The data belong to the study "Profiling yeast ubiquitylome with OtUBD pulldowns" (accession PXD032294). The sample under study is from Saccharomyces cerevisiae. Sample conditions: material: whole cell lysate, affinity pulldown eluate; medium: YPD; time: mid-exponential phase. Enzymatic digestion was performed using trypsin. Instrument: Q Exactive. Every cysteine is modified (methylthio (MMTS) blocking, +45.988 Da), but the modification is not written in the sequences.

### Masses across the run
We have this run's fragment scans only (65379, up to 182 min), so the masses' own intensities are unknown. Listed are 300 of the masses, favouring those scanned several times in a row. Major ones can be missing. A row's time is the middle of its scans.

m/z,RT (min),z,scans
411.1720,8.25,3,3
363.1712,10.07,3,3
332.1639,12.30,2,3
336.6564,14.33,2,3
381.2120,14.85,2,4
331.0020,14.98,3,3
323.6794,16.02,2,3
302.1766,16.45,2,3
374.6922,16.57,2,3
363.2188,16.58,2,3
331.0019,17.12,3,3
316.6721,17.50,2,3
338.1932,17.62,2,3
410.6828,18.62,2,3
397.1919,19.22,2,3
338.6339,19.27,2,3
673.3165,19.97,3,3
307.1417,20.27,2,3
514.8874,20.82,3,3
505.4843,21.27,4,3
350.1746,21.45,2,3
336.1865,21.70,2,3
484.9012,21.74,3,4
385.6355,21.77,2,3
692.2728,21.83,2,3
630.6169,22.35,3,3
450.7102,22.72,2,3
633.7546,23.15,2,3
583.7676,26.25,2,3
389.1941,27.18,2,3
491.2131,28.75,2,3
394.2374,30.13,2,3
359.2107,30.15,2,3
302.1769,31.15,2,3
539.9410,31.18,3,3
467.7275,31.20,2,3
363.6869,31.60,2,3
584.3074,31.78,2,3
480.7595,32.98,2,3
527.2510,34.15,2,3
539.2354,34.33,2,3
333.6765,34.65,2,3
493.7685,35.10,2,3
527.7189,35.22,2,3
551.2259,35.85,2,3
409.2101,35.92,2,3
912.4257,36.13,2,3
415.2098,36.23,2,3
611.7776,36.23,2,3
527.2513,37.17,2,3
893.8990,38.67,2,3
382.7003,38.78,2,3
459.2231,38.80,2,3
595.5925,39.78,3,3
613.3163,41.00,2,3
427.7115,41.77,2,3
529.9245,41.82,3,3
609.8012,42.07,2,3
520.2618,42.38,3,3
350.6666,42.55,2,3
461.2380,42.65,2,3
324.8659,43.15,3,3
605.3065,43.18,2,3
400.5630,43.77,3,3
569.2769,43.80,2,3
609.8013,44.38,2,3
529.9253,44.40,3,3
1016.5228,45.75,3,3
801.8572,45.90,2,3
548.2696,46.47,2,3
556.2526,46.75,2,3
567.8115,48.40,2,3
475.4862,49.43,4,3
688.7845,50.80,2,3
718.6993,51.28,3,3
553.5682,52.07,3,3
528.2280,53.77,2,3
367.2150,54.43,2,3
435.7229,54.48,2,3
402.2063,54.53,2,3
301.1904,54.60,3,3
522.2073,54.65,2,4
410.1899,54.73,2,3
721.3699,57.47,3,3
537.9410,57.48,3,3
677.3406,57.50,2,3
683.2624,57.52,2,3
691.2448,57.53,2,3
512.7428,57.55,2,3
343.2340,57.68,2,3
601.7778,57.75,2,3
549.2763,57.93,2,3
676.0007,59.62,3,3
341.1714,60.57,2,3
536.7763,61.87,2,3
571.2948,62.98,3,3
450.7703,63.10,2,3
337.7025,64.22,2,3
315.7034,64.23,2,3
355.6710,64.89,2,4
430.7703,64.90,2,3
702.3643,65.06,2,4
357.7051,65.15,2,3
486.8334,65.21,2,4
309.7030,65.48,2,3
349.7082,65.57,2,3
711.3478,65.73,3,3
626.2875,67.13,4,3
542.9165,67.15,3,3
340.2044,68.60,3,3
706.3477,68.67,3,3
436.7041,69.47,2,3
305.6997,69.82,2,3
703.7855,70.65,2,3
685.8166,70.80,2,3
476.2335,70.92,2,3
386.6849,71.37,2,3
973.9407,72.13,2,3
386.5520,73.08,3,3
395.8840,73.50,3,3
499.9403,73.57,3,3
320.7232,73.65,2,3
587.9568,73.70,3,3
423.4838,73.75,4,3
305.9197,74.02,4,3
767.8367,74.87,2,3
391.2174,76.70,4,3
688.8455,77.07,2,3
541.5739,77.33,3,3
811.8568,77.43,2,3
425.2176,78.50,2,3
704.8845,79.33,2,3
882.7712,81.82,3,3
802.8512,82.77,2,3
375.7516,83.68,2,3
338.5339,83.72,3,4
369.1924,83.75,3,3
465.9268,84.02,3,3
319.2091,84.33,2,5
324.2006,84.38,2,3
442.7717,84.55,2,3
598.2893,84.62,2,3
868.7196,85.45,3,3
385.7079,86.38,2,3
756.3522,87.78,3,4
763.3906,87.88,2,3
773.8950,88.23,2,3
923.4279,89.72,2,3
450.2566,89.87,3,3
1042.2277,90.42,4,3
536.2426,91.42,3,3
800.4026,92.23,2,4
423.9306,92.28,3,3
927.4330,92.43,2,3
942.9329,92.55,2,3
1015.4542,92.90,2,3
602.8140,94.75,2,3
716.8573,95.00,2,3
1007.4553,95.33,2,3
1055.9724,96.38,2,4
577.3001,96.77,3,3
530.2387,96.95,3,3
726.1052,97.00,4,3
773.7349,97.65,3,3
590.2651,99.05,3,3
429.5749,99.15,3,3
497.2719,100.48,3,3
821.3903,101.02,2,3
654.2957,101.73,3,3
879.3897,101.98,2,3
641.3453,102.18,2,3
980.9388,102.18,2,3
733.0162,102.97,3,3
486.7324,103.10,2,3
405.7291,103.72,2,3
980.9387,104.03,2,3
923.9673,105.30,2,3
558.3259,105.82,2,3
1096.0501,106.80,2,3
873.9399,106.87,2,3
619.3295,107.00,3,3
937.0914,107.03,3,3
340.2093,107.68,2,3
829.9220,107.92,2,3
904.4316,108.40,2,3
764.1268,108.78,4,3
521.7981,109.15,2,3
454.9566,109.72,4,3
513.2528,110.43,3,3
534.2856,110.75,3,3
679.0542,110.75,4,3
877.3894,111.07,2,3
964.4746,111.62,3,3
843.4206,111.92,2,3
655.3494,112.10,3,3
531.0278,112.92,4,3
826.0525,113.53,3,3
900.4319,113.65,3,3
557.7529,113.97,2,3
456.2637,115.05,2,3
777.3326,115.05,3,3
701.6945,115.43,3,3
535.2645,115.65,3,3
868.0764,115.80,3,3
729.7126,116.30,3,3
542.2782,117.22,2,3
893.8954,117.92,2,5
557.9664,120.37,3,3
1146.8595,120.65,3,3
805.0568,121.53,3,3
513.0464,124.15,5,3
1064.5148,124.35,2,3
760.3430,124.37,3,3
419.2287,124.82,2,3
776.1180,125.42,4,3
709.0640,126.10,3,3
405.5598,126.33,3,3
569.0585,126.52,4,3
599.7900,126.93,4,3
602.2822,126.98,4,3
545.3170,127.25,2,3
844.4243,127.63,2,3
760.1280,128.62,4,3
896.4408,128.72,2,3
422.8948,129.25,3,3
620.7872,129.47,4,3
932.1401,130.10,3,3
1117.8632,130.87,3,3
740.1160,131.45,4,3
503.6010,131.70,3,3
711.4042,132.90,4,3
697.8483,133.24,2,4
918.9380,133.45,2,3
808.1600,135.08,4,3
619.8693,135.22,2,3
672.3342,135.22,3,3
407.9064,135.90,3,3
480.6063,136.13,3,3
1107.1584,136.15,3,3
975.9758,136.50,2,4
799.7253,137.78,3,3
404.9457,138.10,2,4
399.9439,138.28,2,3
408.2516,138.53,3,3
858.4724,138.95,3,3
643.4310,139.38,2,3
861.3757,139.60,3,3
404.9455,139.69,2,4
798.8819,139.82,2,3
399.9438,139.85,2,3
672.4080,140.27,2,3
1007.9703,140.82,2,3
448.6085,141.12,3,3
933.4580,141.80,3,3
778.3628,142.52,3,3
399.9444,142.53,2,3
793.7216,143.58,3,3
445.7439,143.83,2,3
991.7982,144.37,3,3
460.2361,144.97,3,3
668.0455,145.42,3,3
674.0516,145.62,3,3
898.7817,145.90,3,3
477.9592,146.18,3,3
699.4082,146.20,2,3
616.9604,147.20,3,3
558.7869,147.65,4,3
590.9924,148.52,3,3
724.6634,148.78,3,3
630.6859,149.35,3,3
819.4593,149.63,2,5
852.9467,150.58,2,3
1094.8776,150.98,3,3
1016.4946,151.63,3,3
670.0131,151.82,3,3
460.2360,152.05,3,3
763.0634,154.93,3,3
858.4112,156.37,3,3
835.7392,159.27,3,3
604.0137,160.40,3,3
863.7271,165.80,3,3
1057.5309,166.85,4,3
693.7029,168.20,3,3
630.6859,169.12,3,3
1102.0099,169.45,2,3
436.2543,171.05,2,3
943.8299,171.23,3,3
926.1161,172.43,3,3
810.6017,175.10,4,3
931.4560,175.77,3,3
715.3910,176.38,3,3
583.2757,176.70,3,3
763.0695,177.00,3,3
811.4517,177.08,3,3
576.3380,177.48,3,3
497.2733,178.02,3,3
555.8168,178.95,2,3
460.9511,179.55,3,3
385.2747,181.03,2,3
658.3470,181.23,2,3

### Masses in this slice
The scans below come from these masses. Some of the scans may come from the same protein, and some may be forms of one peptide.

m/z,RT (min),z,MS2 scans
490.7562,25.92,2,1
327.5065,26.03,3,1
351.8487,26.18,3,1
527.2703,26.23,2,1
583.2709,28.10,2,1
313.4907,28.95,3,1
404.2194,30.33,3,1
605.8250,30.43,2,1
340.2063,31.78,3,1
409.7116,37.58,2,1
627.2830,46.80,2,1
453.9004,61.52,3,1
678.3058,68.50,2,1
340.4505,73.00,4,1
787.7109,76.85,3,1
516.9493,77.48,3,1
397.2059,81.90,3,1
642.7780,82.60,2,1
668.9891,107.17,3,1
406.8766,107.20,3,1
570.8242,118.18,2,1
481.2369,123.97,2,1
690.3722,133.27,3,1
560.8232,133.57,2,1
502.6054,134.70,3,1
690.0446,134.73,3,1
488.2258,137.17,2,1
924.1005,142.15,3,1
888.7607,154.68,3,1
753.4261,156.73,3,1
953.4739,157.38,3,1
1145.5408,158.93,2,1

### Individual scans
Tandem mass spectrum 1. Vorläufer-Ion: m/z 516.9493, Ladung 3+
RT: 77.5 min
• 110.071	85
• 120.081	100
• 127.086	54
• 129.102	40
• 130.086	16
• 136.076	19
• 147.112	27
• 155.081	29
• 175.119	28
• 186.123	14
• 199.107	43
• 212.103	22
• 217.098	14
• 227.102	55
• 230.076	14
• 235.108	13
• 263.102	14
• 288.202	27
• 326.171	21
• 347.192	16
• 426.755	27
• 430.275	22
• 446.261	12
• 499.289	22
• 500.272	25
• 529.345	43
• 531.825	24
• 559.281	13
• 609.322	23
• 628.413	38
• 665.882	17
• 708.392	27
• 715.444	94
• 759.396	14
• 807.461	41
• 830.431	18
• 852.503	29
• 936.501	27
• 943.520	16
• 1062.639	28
Possible identities:
* GPGM(+15.99)GAPLHSVVIAAR (confidence 0.99)
Protein: tRNA N6-adenosine threonylcarbamoyltransferase (KAE1, P36132)
Peak identities:
175.119: y1 +R
430.275: y4 +IAA
529.345: y5 +V
628.413: y6 +V
715.444: y7 +S
852.503: y8 +H
426.755: y8²⁺
1062.639: y10 +PL
531.825: y10²⁺
155.081: b2 +GP
212.103: b3 +G
127.086: a2
110.071: Imm-H

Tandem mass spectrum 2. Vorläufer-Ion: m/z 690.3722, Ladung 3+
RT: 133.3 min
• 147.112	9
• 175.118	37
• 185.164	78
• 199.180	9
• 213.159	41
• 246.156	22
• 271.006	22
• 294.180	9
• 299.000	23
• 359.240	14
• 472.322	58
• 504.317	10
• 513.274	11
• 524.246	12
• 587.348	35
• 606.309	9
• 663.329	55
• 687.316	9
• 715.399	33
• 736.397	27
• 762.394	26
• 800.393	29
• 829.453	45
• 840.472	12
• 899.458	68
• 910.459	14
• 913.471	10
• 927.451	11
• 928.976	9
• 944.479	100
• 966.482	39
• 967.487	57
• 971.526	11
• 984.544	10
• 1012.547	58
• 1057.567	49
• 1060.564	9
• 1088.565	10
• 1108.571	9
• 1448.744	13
Possible identities:
* VLASLHDYILN(+0.98)NQDLIAR (confidence 0.98)
Protein: Putative aldehyde dehydrogenase-like protein YHR039C (MSC7, P38694)
Peak identities:
175.118: y1 +R
246.156: y2 +A
359.240: y3 +I
472.322: y4 +L
587.348: y5 +D
294.180: y5²⁺
715.399: y6 +Q
829.453: y7 +N
944.479: y8 +N(+0.98)
1057.567: y9 +L
1448.744: y12 +DYI
928.976: y16²⁺
213.159: b2 +VL
736.397: b7
899.458: b8 +Y
1012.547: b9 +I
927.451: y8-NH3
185.164: a2
984.544: a9

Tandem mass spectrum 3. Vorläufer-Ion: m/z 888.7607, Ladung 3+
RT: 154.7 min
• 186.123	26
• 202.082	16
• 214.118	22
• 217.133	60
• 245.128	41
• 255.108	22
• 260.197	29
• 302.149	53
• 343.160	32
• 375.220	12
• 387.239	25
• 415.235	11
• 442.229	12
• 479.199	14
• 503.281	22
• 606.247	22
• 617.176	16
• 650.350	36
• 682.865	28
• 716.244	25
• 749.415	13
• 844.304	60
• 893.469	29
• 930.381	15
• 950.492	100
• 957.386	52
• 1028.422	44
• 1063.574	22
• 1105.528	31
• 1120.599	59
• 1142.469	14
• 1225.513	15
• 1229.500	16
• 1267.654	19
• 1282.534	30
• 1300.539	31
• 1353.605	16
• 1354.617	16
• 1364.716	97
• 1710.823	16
Possible identities:
* NTDHCVQLANSAPFGLGGSVFGADIK (confidence 0.99)
Protein: Putative aldehyde dehydrogenase-like protein YHR039C (MSC7, P38694)
Peak identities:
260.197: y2 +IK
375.220: y3 +D
503.281: y5 +GA
650.350: y6 +F
749.415: y7 +V
893.469: y9 +GS
950.492: y10 +G
1063.574: y11 +L
1120.599: y12 +G
1267.654: y13 +F
1364.716: y14 +P
682.865: y14²⁺
617.176: b5
716.244: b6 +V
844.304: b7 +Q
957.386: b8 +L
479.199: b8²⁺
1028.422: b9 +A
1142.469: b10 +N
1229.500: b11 +S
1300.539: b12 +A
606.247: b11-H2O²⁺
1282.534: b12-H2O
202.082: internal NS
217.133: internal PF-CO
245.128: internal PF
302.149: internal PFG
415.235: internal PFGL

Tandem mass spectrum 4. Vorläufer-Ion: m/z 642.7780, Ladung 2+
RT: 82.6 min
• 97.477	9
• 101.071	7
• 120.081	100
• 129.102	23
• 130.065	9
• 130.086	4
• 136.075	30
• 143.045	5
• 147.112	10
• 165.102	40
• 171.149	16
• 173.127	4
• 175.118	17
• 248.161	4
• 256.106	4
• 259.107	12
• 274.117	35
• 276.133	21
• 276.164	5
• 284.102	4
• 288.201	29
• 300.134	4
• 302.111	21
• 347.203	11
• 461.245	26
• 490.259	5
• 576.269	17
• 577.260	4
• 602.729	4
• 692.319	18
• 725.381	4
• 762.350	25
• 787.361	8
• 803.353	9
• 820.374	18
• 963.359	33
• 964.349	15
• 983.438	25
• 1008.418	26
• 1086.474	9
Possible identities:
* DWYQSDSDLR (confidence 0.99)
Protein: Nucleoporin NUP157 (NUP157, P40064)
Peak identities:
175.118: y1 +R
288.201: y2 +L
490.259: y4 +SD
692.319: y6 +SD
820.374: y7 +Q
983.438: y8 +Y
302.111: b2 +DW
803.353: y7-NH3
284.102: b2-H2O
274.117: a2
101.071: Imm-Q
136.075: Imm-Y

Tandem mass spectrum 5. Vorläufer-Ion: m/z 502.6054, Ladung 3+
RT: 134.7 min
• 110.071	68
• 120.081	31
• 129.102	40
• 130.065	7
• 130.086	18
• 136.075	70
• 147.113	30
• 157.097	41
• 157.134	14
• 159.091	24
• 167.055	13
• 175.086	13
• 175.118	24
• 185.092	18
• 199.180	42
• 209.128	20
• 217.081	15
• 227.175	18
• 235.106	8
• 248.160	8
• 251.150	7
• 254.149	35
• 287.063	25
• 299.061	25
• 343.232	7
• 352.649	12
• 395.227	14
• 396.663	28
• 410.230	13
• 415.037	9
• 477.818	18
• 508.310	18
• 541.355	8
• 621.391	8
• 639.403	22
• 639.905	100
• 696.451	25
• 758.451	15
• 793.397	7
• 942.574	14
Possible identities:
* SPSEYALHILFTK (confidence 0.99)
Protein: Cell morphogenesis protein PAG1 (TAO3, P40468)
Peak identities:
147.113: y1 +K
248.160: y2 +T
395.227: y3 +F
508.310: y4 +L
621.391: y5 +I
758.451: y6 +H
942.574: y8 +AL
185.092: b2 +SP
129.102: y1-H2O
130.086: y1-NH3
157.097: a2
110.071: Imm-H
120.081: Imm-F
136.075: Imm-Y

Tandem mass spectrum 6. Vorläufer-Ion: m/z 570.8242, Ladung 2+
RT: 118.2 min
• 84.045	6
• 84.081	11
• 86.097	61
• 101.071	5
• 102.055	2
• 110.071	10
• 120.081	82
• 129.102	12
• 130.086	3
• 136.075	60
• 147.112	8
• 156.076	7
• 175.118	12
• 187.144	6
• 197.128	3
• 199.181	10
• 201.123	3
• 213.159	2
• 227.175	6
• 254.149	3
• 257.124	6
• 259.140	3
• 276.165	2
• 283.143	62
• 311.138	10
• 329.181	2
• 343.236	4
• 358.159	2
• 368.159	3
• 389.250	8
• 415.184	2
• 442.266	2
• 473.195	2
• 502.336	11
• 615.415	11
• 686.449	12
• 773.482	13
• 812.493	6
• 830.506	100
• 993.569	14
Possible identities:
* FYGSALLITR (confidence 0.99)
Protein: Nucleoporin NUP157 (NUP157, P40064)
Peak identities:
175.118: y1 +R
276.165: y2 +T
389.250: y3 +I
502.336: y4 +L
615.415: y5 +L
686.449: y6 +A
773.482: y7 +S
830.506: y8 +G
993.569: y9 +Y
311.138: b2 +FY
368.159: b3 +G
259.140: y2-NH3
812.493: y8-H2O
283.143: a2
199.181: internal LL-CO
227.175: internal LL
329.181: internal GSAL
86.097: Imm-L/I
120.081: Imm-F
136.075: Imm-Y

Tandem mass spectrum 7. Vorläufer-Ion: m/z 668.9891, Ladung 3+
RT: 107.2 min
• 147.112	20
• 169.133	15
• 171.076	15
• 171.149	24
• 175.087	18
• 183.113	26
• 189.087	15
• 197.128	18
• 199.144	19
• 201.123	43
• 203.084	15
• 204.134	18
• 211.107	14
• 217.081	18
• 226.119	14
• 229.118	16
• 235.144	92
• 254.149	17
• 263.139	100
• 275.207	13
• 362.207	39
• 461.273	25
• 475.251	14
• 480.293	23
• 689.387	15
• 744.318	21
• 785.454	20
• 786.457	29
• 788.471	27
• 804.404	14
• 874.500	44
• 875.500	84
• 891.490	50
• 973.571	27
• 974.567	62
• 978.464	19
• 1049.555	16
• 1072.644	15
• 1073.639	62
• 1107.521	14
Possible identities:
* TDQTFSFESAPQLYDKK (confidence 0.90)
Protein: Cell morphogenesis protein PAG1 (TAO3, P40468)
Peak identities:
147.112: y1 +K
275.207: y2 +K
891.490: y7
1049.555: y9 +SA
217.081: b2 +TD
189.087: a2

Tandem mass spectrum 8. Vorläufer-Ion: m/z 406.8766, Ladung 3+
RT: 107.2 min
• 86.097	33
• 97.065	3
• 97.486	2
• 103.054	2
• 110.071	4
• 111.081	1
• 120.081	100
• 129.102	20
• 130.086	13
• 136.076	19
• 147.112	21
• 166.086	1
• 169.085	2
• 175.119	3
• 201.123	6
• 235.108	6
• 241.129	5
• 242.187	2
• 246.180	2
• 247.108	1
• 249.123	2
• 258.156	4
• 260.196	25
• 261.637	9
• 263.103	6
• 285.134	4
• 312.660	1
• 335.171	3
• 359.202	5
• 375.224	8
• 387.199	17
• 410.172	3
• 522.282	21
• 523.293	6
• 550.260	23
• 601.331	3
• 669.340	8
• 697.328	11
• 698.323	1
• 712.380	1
Possible identities:
* TREYFFDLK (confidence 0.99)
Protein: Nucleoporin NUP157 (NUP157, P40064)
Peak identities:
147.112: y1 +K
260.196: y2 +L
375.224: y3 +D
258.156: b2 +TR
387.199: b3 +E
550.260: b4 +Y
697.328: b5 +F
129.102: y1-H2O
130.086: y1-NH3
242.187: y2-H2O
241.129: b2-NH3
359.202: a3
235.108: internal FD-CO
263.103: internal FD
410.172: internal FFD
86.097: Imm-L/I
120.081: Imm-F
136.076: Imm-Y

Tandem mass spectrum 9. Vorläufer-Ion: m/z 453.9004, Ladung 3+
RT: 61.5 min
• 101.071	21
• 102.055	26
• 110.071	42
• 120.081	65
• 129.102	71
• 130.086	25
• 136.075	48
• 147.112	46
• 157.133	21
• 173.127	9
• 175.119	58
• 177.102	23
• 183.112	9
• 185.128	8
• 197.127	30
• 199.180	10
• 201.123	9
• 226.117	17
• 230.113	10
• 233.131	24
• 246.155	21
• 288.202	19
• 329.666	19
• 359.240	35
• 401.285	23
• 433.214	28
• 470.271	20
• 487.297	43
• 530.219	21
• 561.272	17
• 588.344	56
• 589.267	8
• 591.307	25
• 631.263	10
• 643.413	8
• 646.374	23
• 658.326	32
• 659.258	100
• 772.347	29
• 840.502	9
Possible identities:
* ERDEEITQLAR (confidence 0.99)
Protein: t-SNARE affecting a late Golgi compartment protein 2 (TLG2, Q08144)
Peak identities:
175.119: y1 +R
246.155: y2 +A
359.240: y3 +L
487.297: y4 +Q
588.344: y5 +T
530.219: b4
659.258: b5 +E
772.347: b6 +I
470.271: y4-NH3
102.055: a1
631.263: a5
101.071: Imm-Q

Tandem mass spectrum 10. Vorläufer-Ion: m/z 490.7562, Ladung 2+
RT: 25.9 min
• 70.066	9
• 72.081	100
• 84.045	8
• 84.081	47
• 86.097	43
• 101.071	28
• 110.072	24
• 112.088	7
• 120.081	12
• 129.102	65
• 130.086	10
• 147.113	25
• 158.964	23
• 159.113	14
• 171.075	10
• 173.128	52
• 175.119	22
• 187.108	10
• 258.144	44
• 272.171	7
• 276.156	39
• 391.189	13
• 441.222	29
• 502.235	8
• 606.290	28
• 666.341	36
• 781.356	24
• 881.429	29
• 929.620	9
Possible identities:
* VSQFKDEK (confidence 0.99)
Protein: Nucleoporin NUP157 (NUP157, P40064)
Peak identities:
147.113: y1 +K
276.156: y2 +E
666.341: y5 +FKD
881.429: y7 +SQ
441.222: y7²⁺
187.108: b2 +VS
129.102: y1-H2O
130.086: y1-NH3
258.144: y2-H2O
159.113: a2
72.081: Imm-V
84.045: Imm-E-H2O
84.081: Imm-K-NH3
101.071: Imm-Q
120.081: Imm-F

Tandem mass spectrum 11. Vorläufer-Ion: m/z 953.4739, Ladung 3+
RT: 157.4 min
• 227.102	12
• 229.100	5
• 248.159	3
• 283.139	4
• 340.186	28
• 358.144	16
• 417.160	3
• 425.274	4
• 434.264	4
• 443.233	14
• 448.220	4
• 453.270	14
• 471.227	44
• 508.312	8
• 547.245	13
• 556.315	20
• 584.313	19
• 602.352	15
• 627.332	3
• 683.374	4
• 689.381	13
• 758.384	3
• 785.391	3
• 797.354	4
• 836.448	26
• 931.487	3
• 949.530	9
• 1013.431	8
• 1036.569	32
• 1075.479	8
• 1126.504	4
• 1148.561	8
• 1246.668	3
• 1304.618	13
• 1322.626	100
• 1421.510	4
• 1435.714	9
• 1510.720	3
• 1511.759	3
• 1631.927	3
Possible identities:
* SVDDYTSIEQSPSIAN(+0.98)ISIFSPASSLK picked at isotope +1 (confidence 0.40)
* SVDDYTSIEQSPSIANISIFSPASSLK picked at isotope +2 (confidence 0.35)
* SVDDYTSIEQ(+0.98)SPSIANISIFSPASSLK picked at isotope +1 (confidence 0.15)
The extra dalton could be deamidation or an isotope peak.
Protein: Nucleoporin NUP157 (NUP157, P40064)
Peak identities for the first candidate:
434.264: y4
602.352: y6 +PA
689.381: y7 +S
836.448: y8 +F
949.530: y9 +I
1036.569: y10 +S
417.160: b4
1246.668: y12-H2O

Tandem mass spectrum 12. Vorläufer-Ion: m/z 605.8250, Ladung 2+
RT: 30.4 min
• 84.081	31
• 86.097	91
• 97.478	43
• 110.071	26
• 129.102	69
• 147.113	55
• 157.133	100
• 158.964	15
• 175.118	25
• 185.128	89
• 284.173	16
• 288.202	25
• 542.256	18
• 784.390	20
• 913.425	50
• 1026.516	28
Possible identities:
* ALLENKEEHK (confidence 0.99)
Protein: Nucleoporin NUP157 (NUP157, P40064)
Peak identities:
147.113: y1 +K
284.173: y2 +H
542.256: y4 +EE
784.390: y6 +NK
913.425: y7 +E
1026.516: y8 +L
185.128: b2 +AL
129.102: y1-H2O
157.133: a2
84.081: Imm-K-NH3
86.097: Imm-L/I
110.071: Imm-H

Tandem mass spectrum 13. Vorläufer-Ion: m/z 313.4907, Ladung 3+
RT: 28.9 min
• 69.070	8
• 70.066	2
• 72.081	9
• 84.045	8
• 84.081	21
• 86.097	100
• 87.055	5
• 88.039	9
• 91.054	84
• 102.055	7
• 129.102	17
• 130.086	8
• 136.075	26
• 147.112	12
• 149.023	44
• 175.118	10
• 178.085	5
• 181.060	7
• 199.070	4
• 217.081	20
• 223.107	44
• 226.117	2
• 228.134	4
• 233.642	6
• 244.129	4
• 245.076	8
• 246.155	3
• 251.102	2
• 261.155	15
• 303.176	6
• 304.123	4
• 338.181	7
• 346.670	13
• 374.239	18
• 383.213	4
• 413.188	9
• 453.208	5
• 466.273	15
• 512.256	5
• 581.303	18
Possible identities:
* IDEDYRK (confidence 0.95)
Protein: Nucleoporin NUP157 (NUP157, P40064)
Peak identities:
147.112: y1 +K
466.273: y3 +YR
233.642: y3²⁺
581.303: y4 +D
413.188: y6²⁺ +DE
129.102: y1-H2O
130.086: y1-NH3
346.670: y5-H2O²⁺
84.045: Imm-E-H2O
84.081: Imm-K-NH3
86.097: Imm-L/I
88.039: Imm-D
102.055: Imm-E
136.075: Imm-Y

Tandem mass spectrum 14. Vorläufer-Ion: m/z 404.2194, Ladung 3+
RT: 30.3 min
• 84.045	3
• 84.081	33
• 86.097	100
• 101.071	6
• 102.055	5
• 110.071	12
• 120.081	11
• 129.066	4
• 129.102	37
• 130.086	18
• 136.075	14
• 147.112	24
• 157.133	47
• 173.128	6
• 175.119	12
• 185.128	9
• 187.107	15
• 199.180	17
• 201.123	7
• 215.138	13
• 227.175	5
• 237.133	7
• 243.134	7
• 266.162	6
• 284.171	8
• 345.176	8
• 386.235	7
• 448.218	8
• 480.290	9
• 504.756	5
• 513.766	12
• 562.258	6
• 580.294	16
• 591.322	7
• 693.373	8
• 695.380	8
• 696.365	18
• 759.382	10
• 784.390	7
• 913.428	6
Same neutral mass as scan 12, at another charge and at about the same time. Shared peaks include that scan's b2, y1, y2, y6 and y7.
Possible identities:
* ALLENKEEHK (confidence 0.99)
Protein: Nucleoporin NUP157 (NUP157, P40064)
Peak identities:
147.112: y1 +K
284.171: y2 +H
784.390: y6
913.428: y7 +E
513.766: y8²⁺ +L
185.128: b2 +AL
129.102: y1-H2O
130.086: y1-NH3
266.162: y2-H2O
448.218: y7-H2O²⁺
504.756: y8-H2O²⁺
157.133: a2
199.180: internal LL-CO
215.138: internal LE-CO
227.175: internal LL
243.134: internal LE
84.045: Imm-E-H2O
84.081: Imm-K-NH3
86.097: Imm-L/I
102.055: Imm-E
110.071: Imm-H

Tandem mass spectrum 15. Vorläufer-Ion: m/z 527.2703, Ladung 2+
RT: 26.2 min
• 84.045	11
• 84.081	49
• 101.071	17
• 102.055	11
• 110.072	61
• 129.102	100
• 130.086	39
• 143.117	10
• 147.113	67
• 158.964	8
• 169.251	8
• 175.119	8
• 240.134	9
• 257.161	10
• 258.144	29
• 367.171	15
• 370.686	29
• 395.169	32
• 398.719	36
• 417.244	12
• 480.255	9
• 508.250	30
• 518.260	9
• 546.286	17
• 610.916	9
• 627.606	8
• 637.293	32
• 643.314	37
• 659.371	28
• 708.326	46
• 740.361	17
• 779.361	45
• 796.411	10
Possible identities:
* AGEHLEAAQK (confidence 0.99)
Protein: Nucleoporin NUP157 (NUP157, P40064)
Peak identities:
147.113: y1 +K
417.244: y4 +AAQ
546.286: y5 +E
659.371: y6 +L
398.719: y7²⁺ +H
395.169: b4
508.250: b5 +L
637.293: b6 +E
708.326: b7 +A
779.361: b8 +A
129.102: y1-H2O
130.086: y1-NH3
257.161: y2-H2O
258.144: y2-NH3
101.071: a2
367.171: a4
480.255: a5
518.260: prec-H2O²⁺
84.045: Imm-E-H2O
84.081: Imm-K-NH3
102.055: Imm-E
110.072: Imm-H

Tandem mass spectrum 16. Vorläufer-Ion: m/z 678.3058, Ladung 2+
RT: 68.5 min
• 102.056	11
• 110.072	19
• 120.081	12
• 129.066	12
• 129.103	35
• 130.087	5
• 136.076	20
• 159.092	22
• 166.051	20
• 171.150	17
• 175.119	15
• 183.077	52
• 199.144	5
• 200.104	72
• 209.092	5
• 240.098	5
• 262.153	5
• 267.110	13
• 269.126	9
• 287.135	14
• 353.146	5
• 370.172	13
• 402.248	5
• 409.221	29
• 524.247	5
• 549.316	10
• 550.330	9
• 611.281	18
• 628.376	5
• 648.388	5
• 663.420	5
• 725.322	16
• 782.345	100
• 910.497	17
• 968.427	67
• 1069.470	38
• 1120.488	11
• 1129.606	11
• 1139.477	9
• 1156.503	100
Possible identities:
* AQSTWGNSDFSR (confidence 0.90)
Protein: Putative aldehyde dehydrogenase-like protein YHR039C (MSC7, P38694)
Peak identities:
175.119: y1 +R
262.153: y2 +S
409.221: y3 +F
524.247: y4 +D
611.281: y5 +S
725.322: y6 +N
782.345: y7 +G
968.427: y8 +W
1069.470: y9 +T
1156.503: y10 +S
200.104: b2 +AQ
287.135: b3 +S
1139.477: y10-NH3
183.077: b2-NH3
269.126: b3-H2O
370.172: b4-H2O
120.081: Imm-F
159.092: Imm-W

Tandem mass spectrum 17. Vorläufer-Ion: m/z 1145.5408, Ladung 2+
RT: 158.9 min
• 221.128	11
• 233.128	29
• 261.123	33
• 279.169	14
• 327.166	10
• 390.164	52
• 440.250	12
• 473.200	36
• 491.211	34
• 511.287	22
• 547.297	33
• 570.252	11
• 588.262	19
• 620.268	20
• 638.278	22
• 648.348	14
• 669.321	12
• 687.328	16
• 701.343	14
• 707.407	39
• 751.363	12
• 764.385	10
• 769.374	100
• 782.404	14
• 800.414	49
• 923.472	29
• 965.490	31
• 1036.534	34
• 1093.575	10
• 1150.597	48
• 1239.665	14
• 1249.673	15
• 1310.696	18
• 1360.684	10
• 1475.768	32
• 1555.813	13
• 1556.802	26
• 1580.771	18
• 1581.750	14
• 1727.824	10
Possible identities:
* GLDYNFSDEVGGLGAFTPFQR (confidence 0.90)
Protein: Nucleoporin NUP157 (NUP157, P40064)
Peak identities:
547.297: y4
648.348: y5 +T
923.472: y8 +GAF
1093.575: y10 +GL
1150.597: y11 +G
1249.673: y12 +V
1580.771: y15 +SDE
1727.824: y16 +F
1360.684: y13-H2O

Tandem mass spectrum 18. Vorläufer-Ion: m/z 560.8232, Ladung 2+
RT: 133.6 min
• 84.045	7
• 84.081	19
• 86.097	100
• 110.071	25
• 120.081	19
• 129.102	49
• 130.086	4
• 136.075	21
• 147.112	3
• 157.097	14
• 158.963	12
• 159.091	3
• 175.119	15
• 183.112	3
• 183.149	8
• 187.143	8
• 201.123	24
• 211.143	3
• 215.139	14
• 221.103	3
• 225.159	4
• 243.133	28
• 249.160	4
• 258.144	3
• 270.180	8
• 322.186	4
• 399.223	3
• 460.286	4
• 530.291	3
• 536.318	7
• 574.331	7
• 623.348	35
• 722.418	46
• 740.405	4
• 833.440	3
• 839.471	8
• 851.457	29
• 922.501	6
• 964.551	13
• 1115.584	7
Possible identities:
* GVLEVSTIFR (confidence 0.99)
Protein: t-SNARE affecting a late Golgi compartment protein 2 (TLG2, Q08144)
Peak identities:
175.119: y1 +R
322.186: y2 +F
536.318: y4 +TI
623.348: y5 +S
722.418: y6 +V
851.457: y7 +E
964.551: y8 +L
157.097: b2 +GV
270.180: b3 +L
399.223: b4 +E
129.102: a2
187.143: internal TI-CO
215.139: internal TI
243.133: internal LE
84.045: Imm-E-H2O
86.097: Imm-L/I
120.081: Imm-F

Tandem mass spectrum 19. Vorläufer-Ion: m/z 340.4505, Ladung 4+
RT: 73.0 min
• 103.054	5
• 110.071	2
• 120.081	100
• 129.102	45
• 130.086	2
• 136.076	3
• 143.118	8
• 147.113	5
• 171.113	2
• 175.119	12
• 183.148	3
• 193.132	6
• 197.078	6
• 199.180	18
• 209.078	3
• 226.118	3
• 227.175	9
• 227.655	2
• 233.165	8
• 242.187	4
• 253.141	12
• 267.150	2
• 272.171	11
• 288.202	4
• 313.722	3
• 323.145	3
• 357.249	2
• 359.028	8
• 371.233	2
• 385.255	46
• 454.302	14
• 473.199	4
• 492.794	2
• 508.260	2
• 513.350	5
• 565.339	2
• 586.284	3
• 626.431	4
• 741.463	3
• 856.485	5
Possible identities:
* FLNKDDLKPIR (confidence 0.99)
Protein: t-SNARE affecting a late Golgi compartment protein 2 (TLG2, Q08144)
Peak identities:
175.119: y1 +R
288.202: y2 +I
385.255: y3 +P
193.132: y3²⁺
513.350: y4 +K
626.431: y5 +L
313.722: y5²⁺
741.463: y6 +D
371.233: y6²⁺
856.485: y7 +D
492.794: y8²⁺ +K
233.165: a2
242.187: internal LK
473.199: internal NKDD
120.081: Imm-F

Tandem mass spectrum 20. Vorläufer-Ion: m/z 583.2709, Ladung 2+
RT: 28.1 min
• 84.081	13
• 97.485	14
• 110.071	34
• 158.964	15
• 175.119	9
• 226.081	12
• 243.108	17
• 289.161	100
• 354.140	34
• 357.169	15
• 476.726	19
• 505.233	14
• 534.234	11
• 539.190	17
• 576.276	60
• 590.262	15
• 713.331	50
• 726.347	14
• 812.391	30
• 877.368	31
Possible identities:
* AN(-17.03)GQVHATDNR (confidence 0.60)
* ANGQ(-17.03)VHATDNR (confidence 0.15)
The site of the modification is ambiguous.
Protein: tRNA N6-adenosine threonylcarbamoyltransferase (KAE1, P36132), if the peptide is right
Peak identities for the first candidate:
175.119: y1 +R
289.161: y2 +N
505.233: y4 +TD
576.276: y5 +A
713.331: y6 +H
357.169: y6²⁺
812.391: y7 +V
226.081: b3 +AN(-17.03)G
354.140: b4 +Q
590.262: b6 +VH
877.368: b9 +ATD
110.071: Imm-H

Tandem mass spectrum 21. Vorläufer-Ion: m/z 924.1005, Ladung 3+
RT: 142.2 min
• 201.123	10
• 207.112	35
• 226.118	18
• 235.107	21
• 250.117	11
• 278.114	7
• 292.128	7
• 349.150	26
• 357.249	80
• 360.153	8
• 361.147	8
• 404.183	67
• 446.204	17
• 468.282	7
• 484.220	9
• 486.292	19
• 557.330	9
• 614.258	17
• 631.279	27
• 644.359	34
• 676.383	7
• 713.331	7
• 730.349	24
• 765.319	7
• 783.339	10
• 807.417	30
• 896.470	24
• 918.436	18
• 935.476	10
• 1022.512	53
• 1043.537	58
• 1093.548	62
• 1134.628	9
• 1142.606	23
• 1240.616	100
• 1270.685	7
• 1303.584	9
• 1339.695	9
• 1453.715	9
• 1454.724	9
Possible identities:
* SFNYTSTPQGYANVFASQYSAEPLK (confidence 0.99)
Protein: Nucleoporin NUP157 (NUP157, P40064)
Peak identities:
357.249: y3 +PLK
486.292: y4 +E
557.330: y5 +A
644.359: y6 +S
807.417: y7 +Y
935.476: y8 +Q
1022.512: y9 +S
1093.548: y10 +A
1240.616: y11 +F
1339.695: y12 +V
1453.715: y13 +N
235.107: b2 +SF
349.150: b3 +N
468.282: y4-H2O
207.112: a2
918.436: prec-NH3³⁺
226.118: internal PQ
250.117: internal NY-CO
278.114: internal NY
292.128: internal QY
446.204: internal PQGY
631.279: internal PQGYAN
1454.724: y13 iso1

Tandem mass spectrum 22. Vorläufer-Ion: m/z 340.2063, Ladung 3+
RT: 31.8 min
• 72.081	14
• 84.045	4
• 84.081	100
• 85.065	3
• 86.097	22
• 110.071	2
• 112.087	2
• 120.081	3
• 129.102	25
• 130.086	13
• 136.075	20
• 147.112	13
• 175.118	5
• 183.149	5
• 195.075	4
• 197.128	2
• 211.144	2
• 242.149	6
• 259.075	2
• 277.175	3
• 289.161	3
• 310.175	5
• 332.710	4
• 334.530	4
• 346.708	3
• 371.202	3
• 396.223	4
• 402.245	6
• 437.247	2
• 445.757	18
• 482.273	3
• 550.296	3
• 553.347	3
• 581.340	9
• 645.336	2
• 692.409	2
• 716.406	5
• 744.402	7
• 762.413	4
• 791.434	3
Possible identities:
* KVDRPLYK (confidence 0.99)
Protein: S-adenosyl-L-methionine-dependent tRNA 4-demethylwyosine synthase (TYW1, Q08960)
Peak identities:
147.112: y1 +K
310.175: y2 +Y
791.434: y6
396.223: y6²⁺
445.757: y7²⁺ +V
129.102: y1-H2O
130.086: y1-NH3
437.247: y7-NH3²⁺
211.144: b2-NH3
482.273: b4-NH3
692.409: b6-NH3
346.708: b6-NH3²⁺
334.530: prec-NH3³⁺
371.202: internal VDR
72.081: Imm-V
84.081: Imm-K-NH3
86.097: Imm-L/I
112.087: Imm-R-NH3
136.075: Imm-Y

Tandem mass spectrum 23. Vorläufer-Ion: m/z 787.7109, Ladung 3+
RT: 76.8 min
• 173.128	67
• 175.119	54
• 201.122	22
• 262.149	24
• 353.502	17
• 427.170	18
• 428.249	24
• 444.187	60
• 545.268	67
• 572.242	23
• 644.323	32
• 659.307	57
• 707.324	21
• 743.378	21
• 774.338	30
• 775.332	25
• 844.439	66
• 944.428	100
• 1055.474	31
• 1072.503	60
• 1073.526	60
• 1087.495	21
Possible identities: no peptide assigned

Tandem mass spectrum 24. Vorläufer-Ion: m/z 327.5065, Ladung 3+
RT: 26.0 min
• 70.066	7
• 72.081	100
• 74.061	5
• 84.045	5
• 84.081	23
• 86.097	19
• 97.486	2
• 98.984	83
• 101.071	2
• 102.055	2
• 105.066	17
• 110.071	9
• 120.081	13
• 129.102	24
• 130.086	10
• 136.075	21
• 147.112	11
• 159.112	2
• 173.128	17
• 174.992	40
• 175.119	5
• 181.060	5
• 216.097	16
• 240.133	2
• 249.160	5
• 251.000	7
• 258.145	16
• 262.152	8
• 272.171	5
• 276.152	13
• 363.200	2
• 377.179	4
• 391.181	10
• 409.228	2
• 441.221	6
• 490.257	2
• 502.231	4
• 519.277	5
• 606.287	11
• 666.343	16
Same neutral mass as scan 10, in a different charge state and at about the same time. The peaks in common include that scan's y1, y2, y5 and y7²⁺.
Possible identities:
* VSQFKDEK (confidence 0.99)
Protein: Nucleoporin NUP157 (NUP157, P40064)
Peak identities:
147.112: y1 +K
74.061: y1²⁺
276.152: y2 +E
391.181: y3 +D
519.277: y4 +K
666.343: y5 +F
441.221: y7²⁺ +SQ
129.102: y1-H2O
130.086: y1-NH3
258.145: y2-H2O
159.112: a2
72.081: Imm-V
84.045: Imm-E-H2O
84.081: Imm-K-NH3
101.071: Imm-Q
102.055: Imm-E
120.081: Imm-F

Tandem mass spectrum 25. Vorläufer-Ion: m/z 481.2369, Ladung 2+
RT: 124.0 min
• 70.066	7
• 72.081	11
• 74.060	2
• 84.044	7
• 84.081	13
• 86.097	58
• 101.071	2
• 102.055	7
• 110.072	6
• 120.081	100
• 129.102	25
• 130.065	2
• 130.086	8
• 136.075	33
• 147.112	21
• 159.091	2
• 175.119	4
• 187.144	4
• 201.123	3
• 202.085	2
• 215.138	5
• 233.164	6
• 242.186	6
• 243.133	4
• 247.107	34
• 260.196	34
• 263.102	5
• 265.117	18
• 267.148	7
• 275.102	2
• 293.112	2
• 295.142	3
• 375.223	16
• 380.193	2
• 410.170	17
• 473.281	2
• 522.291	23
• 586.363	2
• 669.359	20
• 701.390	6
Against scan 8, the neutral mass is about 257.15 Da lighter. The peaks in common include that scan's y1, y2 and y3. Shifted by that mass: that scan's b4 to 293.112 (b2 here).
Possible identities:
* EYFFDLK (confidence 0.99)
Protein: Nucleoporin NUP157 (NUP157, P40064)
Peak identities:
147.112: y1 +K
260.196: y2 +L
375.223: y3 +D
522.291: y4 +F
669.359: y5 +F
293.112: b2 +EY
129.102: y1-H2O
130.086: y1-NH3
242.186: y2-H2O
275.102: b2-H2O
102.055: a1
265.117: a2
263.102: internal FD
267.148: internal FF-CO
295.142: internal FF
410.170: internal FFD
84.044: Imm-E-H2O
84.081: Imm-K-NH3
86.097: Imm-L/I
120.081: Imm-F
136.075: Imm-Y

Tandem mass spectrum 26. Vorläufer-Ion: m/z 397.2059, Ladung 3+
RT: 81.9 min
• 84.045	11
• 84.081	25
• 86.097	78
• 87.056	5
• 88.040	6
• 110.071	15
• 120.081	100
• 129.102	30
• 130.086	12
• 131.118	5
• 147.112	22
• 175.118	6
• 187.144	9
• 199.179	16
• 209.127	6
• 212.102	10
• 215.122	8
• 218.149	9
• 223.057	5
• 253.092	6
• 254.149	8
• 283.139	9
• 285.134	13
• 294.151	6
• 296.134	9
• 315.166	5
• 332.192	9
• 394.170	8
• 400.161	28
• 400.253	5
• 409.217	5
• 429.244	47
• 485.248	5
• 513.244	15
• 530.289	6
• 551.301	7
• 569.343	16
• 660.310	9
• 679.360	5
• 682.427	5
Possible identities:
* FHDLFTPNAK (confidence 0.99)
Protein: Nucleoporin NUP157 (NUP157, P40064)
Peak identities:
147.112: y1 +K
218.149: y2 +A
332.192: y3 +N
429.244: y4 +P
530.289: y5 +T
285.134: b2 +FH
400.161: b3 +D
513.244: b4 +L
660.310: b5 +F
129.102: y1-H2O
130.086: y1-NH3
315.166: y3-NH3
485.248: a4
212.102: internal PN
253.092: internal HD
283.139: internal PNA
84.081: Imm-K-NH3
86.097: Imm-L/I
87.056: Imm-N
88.040: Imm-D
110.071: Imm-H
120.081: Imm-F

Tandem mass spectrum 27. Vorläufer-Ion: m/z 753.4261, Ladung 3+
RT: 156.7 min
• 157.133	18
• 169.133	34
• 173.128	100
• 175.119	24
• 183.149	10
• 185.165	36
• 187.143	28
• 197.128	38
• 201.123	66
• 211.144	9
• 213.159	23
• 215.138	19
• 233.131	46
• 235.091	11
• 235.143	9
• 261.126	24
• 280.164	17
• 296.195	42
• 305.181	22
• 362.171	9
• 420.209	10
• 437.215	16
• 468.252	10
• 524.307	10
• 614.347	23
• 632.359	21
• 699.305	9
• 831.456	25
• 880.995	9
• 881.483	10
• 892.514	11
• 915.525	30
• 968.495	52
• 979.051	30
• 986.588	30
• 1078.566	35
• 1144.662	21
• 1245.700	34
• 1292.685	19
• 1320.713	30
Possible identities:
* SLTPVVVELGGKDAFIVLDSAK (confidence 0.90)
Protein: Putative aldehyde dehydrogenase-like protein YHR039C (MSC7, P38694)
Peak identities:
305.181: y3 +SAK
420.209: y4 +D
632.359: y6 +VL
892.514: y8 +FI
1078.566: y10 +DA
1320.713: y13 +GGK
831.456: y16²⁺ +VEL
880.995: y17²⁺ +V
979.051: y19²⁺ +PV
201.123: b2 +SL
614.347: y6-H2O
173.128: a2
169.133: internal PV-CO
185.165: internal IV-CO
187.143: internal LT-CO
197.128: internal PV
213.159: internal IV
215.138: internal LT
296.195: internal PVV
524.307: internal PVVVE

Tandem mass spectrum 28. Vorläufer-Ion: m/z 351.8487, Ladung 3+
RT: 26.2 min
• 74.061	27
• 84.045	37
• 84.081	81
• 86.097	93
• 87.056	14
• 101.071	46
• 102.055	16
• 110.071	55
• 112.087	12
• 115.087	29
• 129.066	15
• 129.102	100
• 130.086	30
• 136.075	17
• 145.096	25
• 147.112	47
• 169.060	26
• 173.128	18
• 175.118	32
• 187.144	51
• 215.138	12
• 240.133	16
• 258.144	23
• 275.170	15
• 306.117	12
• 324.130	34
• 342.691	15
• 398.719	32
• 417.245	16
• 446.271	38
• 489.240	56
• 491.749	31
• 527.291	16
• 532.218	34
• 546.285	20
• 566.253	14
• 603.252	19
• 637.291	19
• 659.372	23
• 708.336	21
Same neutral mass as scan 15, in a different charge state and at about the same time. The peaks in common include scan 15's b6, b7, y1, y4, y5, y6 and y7²⁺.
Possible identities:
* AGEHLEAAQK (confidence 0.99)
Protein: Nucleoporin NUP157 (NUP157, P40064)
Peak identities:
147.112: y1 +K
74.061: y1²⁺
275.170: y2 +Q
417.245: y4 +AA
546.285: y5 +E
659.372: y6 +L
398.719: y7²⁺ +H
491.749: y9²⁺ +GE
129.066: b2 +AG
637.291: b6
708.336: b7 +A
129.102: y1-H2O
130.086: y1-NH3
258.144: y2-NH3
101.071: a2
306.117: internal GEH-H2O
324.130: internal GEH
84.045: Imm-E-H2O
84.081: Imm-K-NH3
86.097: Imm-L/I
102.055: Imm-E
110.071: Imm-H

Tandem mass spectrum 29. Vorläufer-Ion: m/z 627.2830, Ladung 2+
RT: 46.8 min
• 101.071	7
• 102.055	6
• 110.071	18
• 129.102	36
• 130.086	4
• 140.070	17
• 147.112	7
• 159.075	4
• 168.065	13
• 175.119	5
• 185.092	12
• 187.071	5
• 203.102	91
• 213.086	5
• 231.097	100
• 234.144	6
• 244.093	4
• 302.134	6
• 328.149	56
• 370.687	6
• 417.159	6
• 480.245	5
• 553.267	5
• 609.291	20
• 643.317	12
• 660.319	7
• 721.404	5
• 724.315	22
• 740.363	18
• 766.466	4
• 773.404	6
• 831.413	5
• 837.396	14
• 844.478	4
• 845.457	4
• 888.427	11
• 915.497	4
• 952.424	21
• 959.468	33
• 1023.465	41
Possible identities:
* TEADIDEM(+15.99)VSK (confidence 0.99)
Protein: Putative aldehyde dehydrogenase-like protein YHR039C (MSC7, P38694)
Peak identities:
147.112: y1 +K
234.144: y2 +S
480.245: y4 +M(+15.99)V
609.291: y5 +E
724.315: y6 +D
837.396: y7 +I
952.424: y8 +D
1023.465: y9 +A
231.097: b2 +TE
302.134: b3 +A
417.159: b4 +D
129.102: y1-H2O
130.086: y1-NH3
660.319: y6-CH4SO
773.404: y7-CH4SO
888.427: y8-CH4SO
959.468: y9-CH4SO
213.086: b2-H2O
203.102: a2
159.075: internal AD-CO
187.071: internal AD
102.055: Imm-E

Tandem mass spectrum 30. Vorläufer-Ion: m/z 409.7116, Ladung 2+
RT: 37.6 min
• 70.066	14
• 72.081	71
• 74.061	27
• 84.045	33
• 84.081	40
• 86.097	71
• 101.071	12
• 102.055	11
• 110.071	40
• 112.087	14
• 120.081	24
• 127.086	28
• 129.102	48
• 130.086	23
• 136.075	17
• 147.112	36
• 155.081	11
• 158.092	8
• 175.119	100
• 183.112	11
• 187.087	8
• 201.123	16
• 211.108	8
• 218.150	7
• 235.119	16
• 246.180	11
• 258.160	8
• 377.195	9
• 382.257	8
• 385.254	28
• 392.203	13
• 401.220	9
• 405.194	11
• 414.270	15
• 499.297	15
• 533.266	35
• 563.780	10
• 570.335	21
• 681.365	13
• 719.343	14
Possible identities:
* M(+15.99)TANPLR (confidence 0.98)
Protein: Putative aldehyde dehydrogenase-like protein YHR039C (MSC7, P38694)
Peak identities:
175.119: y1 +R
385.254: y3 +PL
499.297: y4 +N
570.335: y5 +A
158.092: y1-NH3
70.066: Imm-P
74.061: Imm-T
86.097: Imm-L/I
112.087: Imm-R-NH3

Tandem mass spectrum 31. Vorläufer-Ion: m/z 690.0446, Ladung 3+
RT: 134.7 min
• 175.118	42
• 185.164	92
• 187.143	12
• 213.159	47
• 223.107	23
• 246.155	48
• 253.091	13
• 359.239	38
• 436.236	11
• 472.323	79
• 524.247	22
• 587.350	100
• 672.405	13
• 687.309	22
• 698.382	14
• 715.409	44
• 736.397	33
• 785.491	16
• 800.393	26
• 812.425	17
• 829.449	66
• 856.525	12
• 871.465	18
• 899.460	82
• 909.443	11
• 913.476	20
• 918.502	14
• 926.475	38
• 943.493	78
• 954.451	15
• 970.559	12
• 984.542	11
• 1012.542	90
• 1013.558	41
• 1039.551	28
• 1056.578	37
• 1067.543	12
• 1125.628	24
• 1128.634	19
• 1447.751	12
Relative to scan 2, the neutral mass is about 0.98 Da lighter. The peaks in common include that scan's b9, y1, y2, y3, y4, y5, y6 and y7. Shifted by that mass: scan 2's y8 to 943.493, y9 to 1056.578, y12 to 1447.751.
Possible identities:
* VLASLHDYILNNQDLIAR (confidence 0.99)
Protein: Putative aldehyde dehydrogenase-like protein YHR039C (MSC7, P38694)
Peak identities:
175.118: y1 +R
246.155: y2 +A
359.239: y3 +I
472.323: y4 +L
587.350: y5 +D
715.409: y6 +Q
829.449: y7 +N
943.493: y8 +N
1056.578: y9 +L
1447.751: y12 +DYI
213.159: b2 +VL
736.397: b7
899.460: b8 +Y
1012.542: b9 +I
1125.628: b10 +L
698.382: y6-NH3
812.425: y7-NH3
926.475: y8-NH3
1039.551: y9-NH3
185.164: a2
871.465: a8
984.542: a9
253.091: internal HD

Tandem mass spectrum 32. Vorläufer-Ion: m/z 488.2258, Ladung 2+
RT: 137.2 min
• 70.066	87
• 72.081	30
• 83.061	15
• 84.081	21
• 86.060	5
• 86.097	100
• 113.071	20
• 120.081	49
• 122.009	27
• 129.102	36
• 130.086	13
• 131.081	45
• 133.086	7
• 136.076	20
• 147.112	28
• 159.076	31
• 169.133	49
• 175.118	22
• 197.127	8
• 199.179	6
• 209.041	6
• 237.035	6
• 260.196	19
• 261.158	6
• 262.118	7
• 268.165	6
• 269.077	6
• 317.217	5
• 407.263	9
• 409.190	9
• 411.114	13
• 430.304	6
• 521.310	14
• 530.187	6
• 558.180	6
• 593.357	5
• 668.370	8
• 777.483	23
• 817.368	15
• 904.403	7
Possible identities:
* ASCFNFLK (confidence 0.99)
Protein: Cell morphogenesis protein PAG1 (TAO3, P40468)
Peak identities:
147.112: y1 +K
260.196: y2 +L
407.263: y3 +F
521.310: y4 +N
261.158: y4²⁺
668.370: y5 +F
817.368: y6 +C
409.190: y6²⁺
904.403: y7 +S
159.076: b2 +AS
129.102: y1-H2O
130.086: y1-NH3
131.081: a2
209.041: internal SC-CO
237.035: internal SC
262.118: internal FN
411.114: internal CFN
558.180: internal CFNF
84.081: Imm-K-NH3
86.097: Imm-L/I
120.081: Imm-F

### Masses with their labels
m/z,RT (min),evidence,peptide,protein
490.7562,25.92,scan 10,VSQFKDEK,NUP157
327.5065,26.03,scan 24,VSQFKDEK,NUP157
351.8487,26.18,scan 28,AGEHLEAAQK,NUP157
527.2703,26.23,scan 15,AGEHLEAAQK,NUP157
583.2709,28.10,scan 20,AN(-17.03)GQVHATDNR (uncertain),"KAE1, if the peptide is right"
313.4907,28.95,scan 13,IDEDYRK,NUP157
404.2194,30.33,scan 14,ALLENKEEHK,NUP157
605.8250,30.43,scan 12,ALLENKEEHK,NUP157
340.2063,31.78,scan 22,KVDRPLYK,TYW1
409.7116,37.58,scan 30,M(+15.99)TANPLR,MSC7
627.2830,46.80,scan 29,TEADIDEM(+15.99)VSK,MSC7
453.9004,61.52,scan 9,ERDEEITQLAR,TLG2
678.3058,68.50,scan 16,AQSTWGNSDFSR,MSC7
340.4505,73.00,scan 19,FLNKDDLKPIR,TLG2
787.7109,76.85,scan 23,not assigned,-
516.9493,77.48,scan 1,GPGM(+15.99)GAPLHSVVIAAR,KAE1
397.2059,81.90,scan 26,FHDLFTPNAK,NUP157
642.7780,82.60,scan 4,DWYQSDSDLR,NUP157
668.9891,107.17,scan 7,TDQTFSFESAPQLYDKK,TAO3
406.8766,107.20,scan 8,TREYFFDLK,NUP157
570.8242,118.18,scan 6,FYGSALLITR,NUP157
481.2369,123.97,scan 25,EYFFDLK,NUP157
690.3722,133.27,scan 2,VLASLHDYILN(+0.98)NQDLIAR,MSC7
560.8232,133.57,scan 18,GVLEVSTIFR,TLG2
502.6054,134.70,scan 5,SPSEYALHILFTK,TAO3
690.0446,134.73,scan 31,VLASLHDYILNNQDLIAR,MSC7
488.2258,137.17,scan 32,ASCFNFLK,TAO3
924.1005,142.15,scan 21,SFNYTSTPQGYANVFASQYSAEPLK,NUP157
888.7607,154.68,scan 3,NTDHCVQLANSAPFGLGGSVFGADIK,MSC7
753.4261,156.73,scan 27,SLTPVVVELGGKDAFIVLDSAK,MSC7
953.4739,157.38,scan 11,SVDDYTSIEQSPSIAN(+0.98)ISIFSPASSLK picked at isotope +1 (uncertain),NUP157
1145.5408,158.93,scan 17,GLDYNFSDEVGGLGAFTPFQR,NUP157

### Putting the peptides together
- Scans 2, 3, 16, 27, 29, 30 and 31: 6 peptides of Putative aldehyde dehydrogenase-like protein YHR039C (MSC7, P38694). These scans cover residues 130-140, 144-155, 159-176, 347-368, 413-419 and 507-532 of its 644 residues.
- Scans 4, 6, 8, 10, 11, 12, 13, 14, 15, 17, 21, 24, 25, 26 and 28: 12 peptides of Nucleoporin NUP157 (NUP157, P40064). These scans cover residues 120-140, 528-537, 576-600, 709-718, 840-858, 906-915, 1014-1040, 1183-1189, 1225-1232 and 1349-1358 of its 1391 residues.
- Scans 5, 7 and 32: 3 peptides of Cell morphogenesis protein PAG1 (TAO3, P40468). These scans cover residues 160-172, 1301-1308 and 2322-2338 of its 2376 residues.
- Scans 9, 18 and 19: 3 peptides of t-SNARE affecting a late Golgi compartment protein 2 (TLG2, Q08144). These scans cover residues 186-196 and 249-269 of its 397 residues.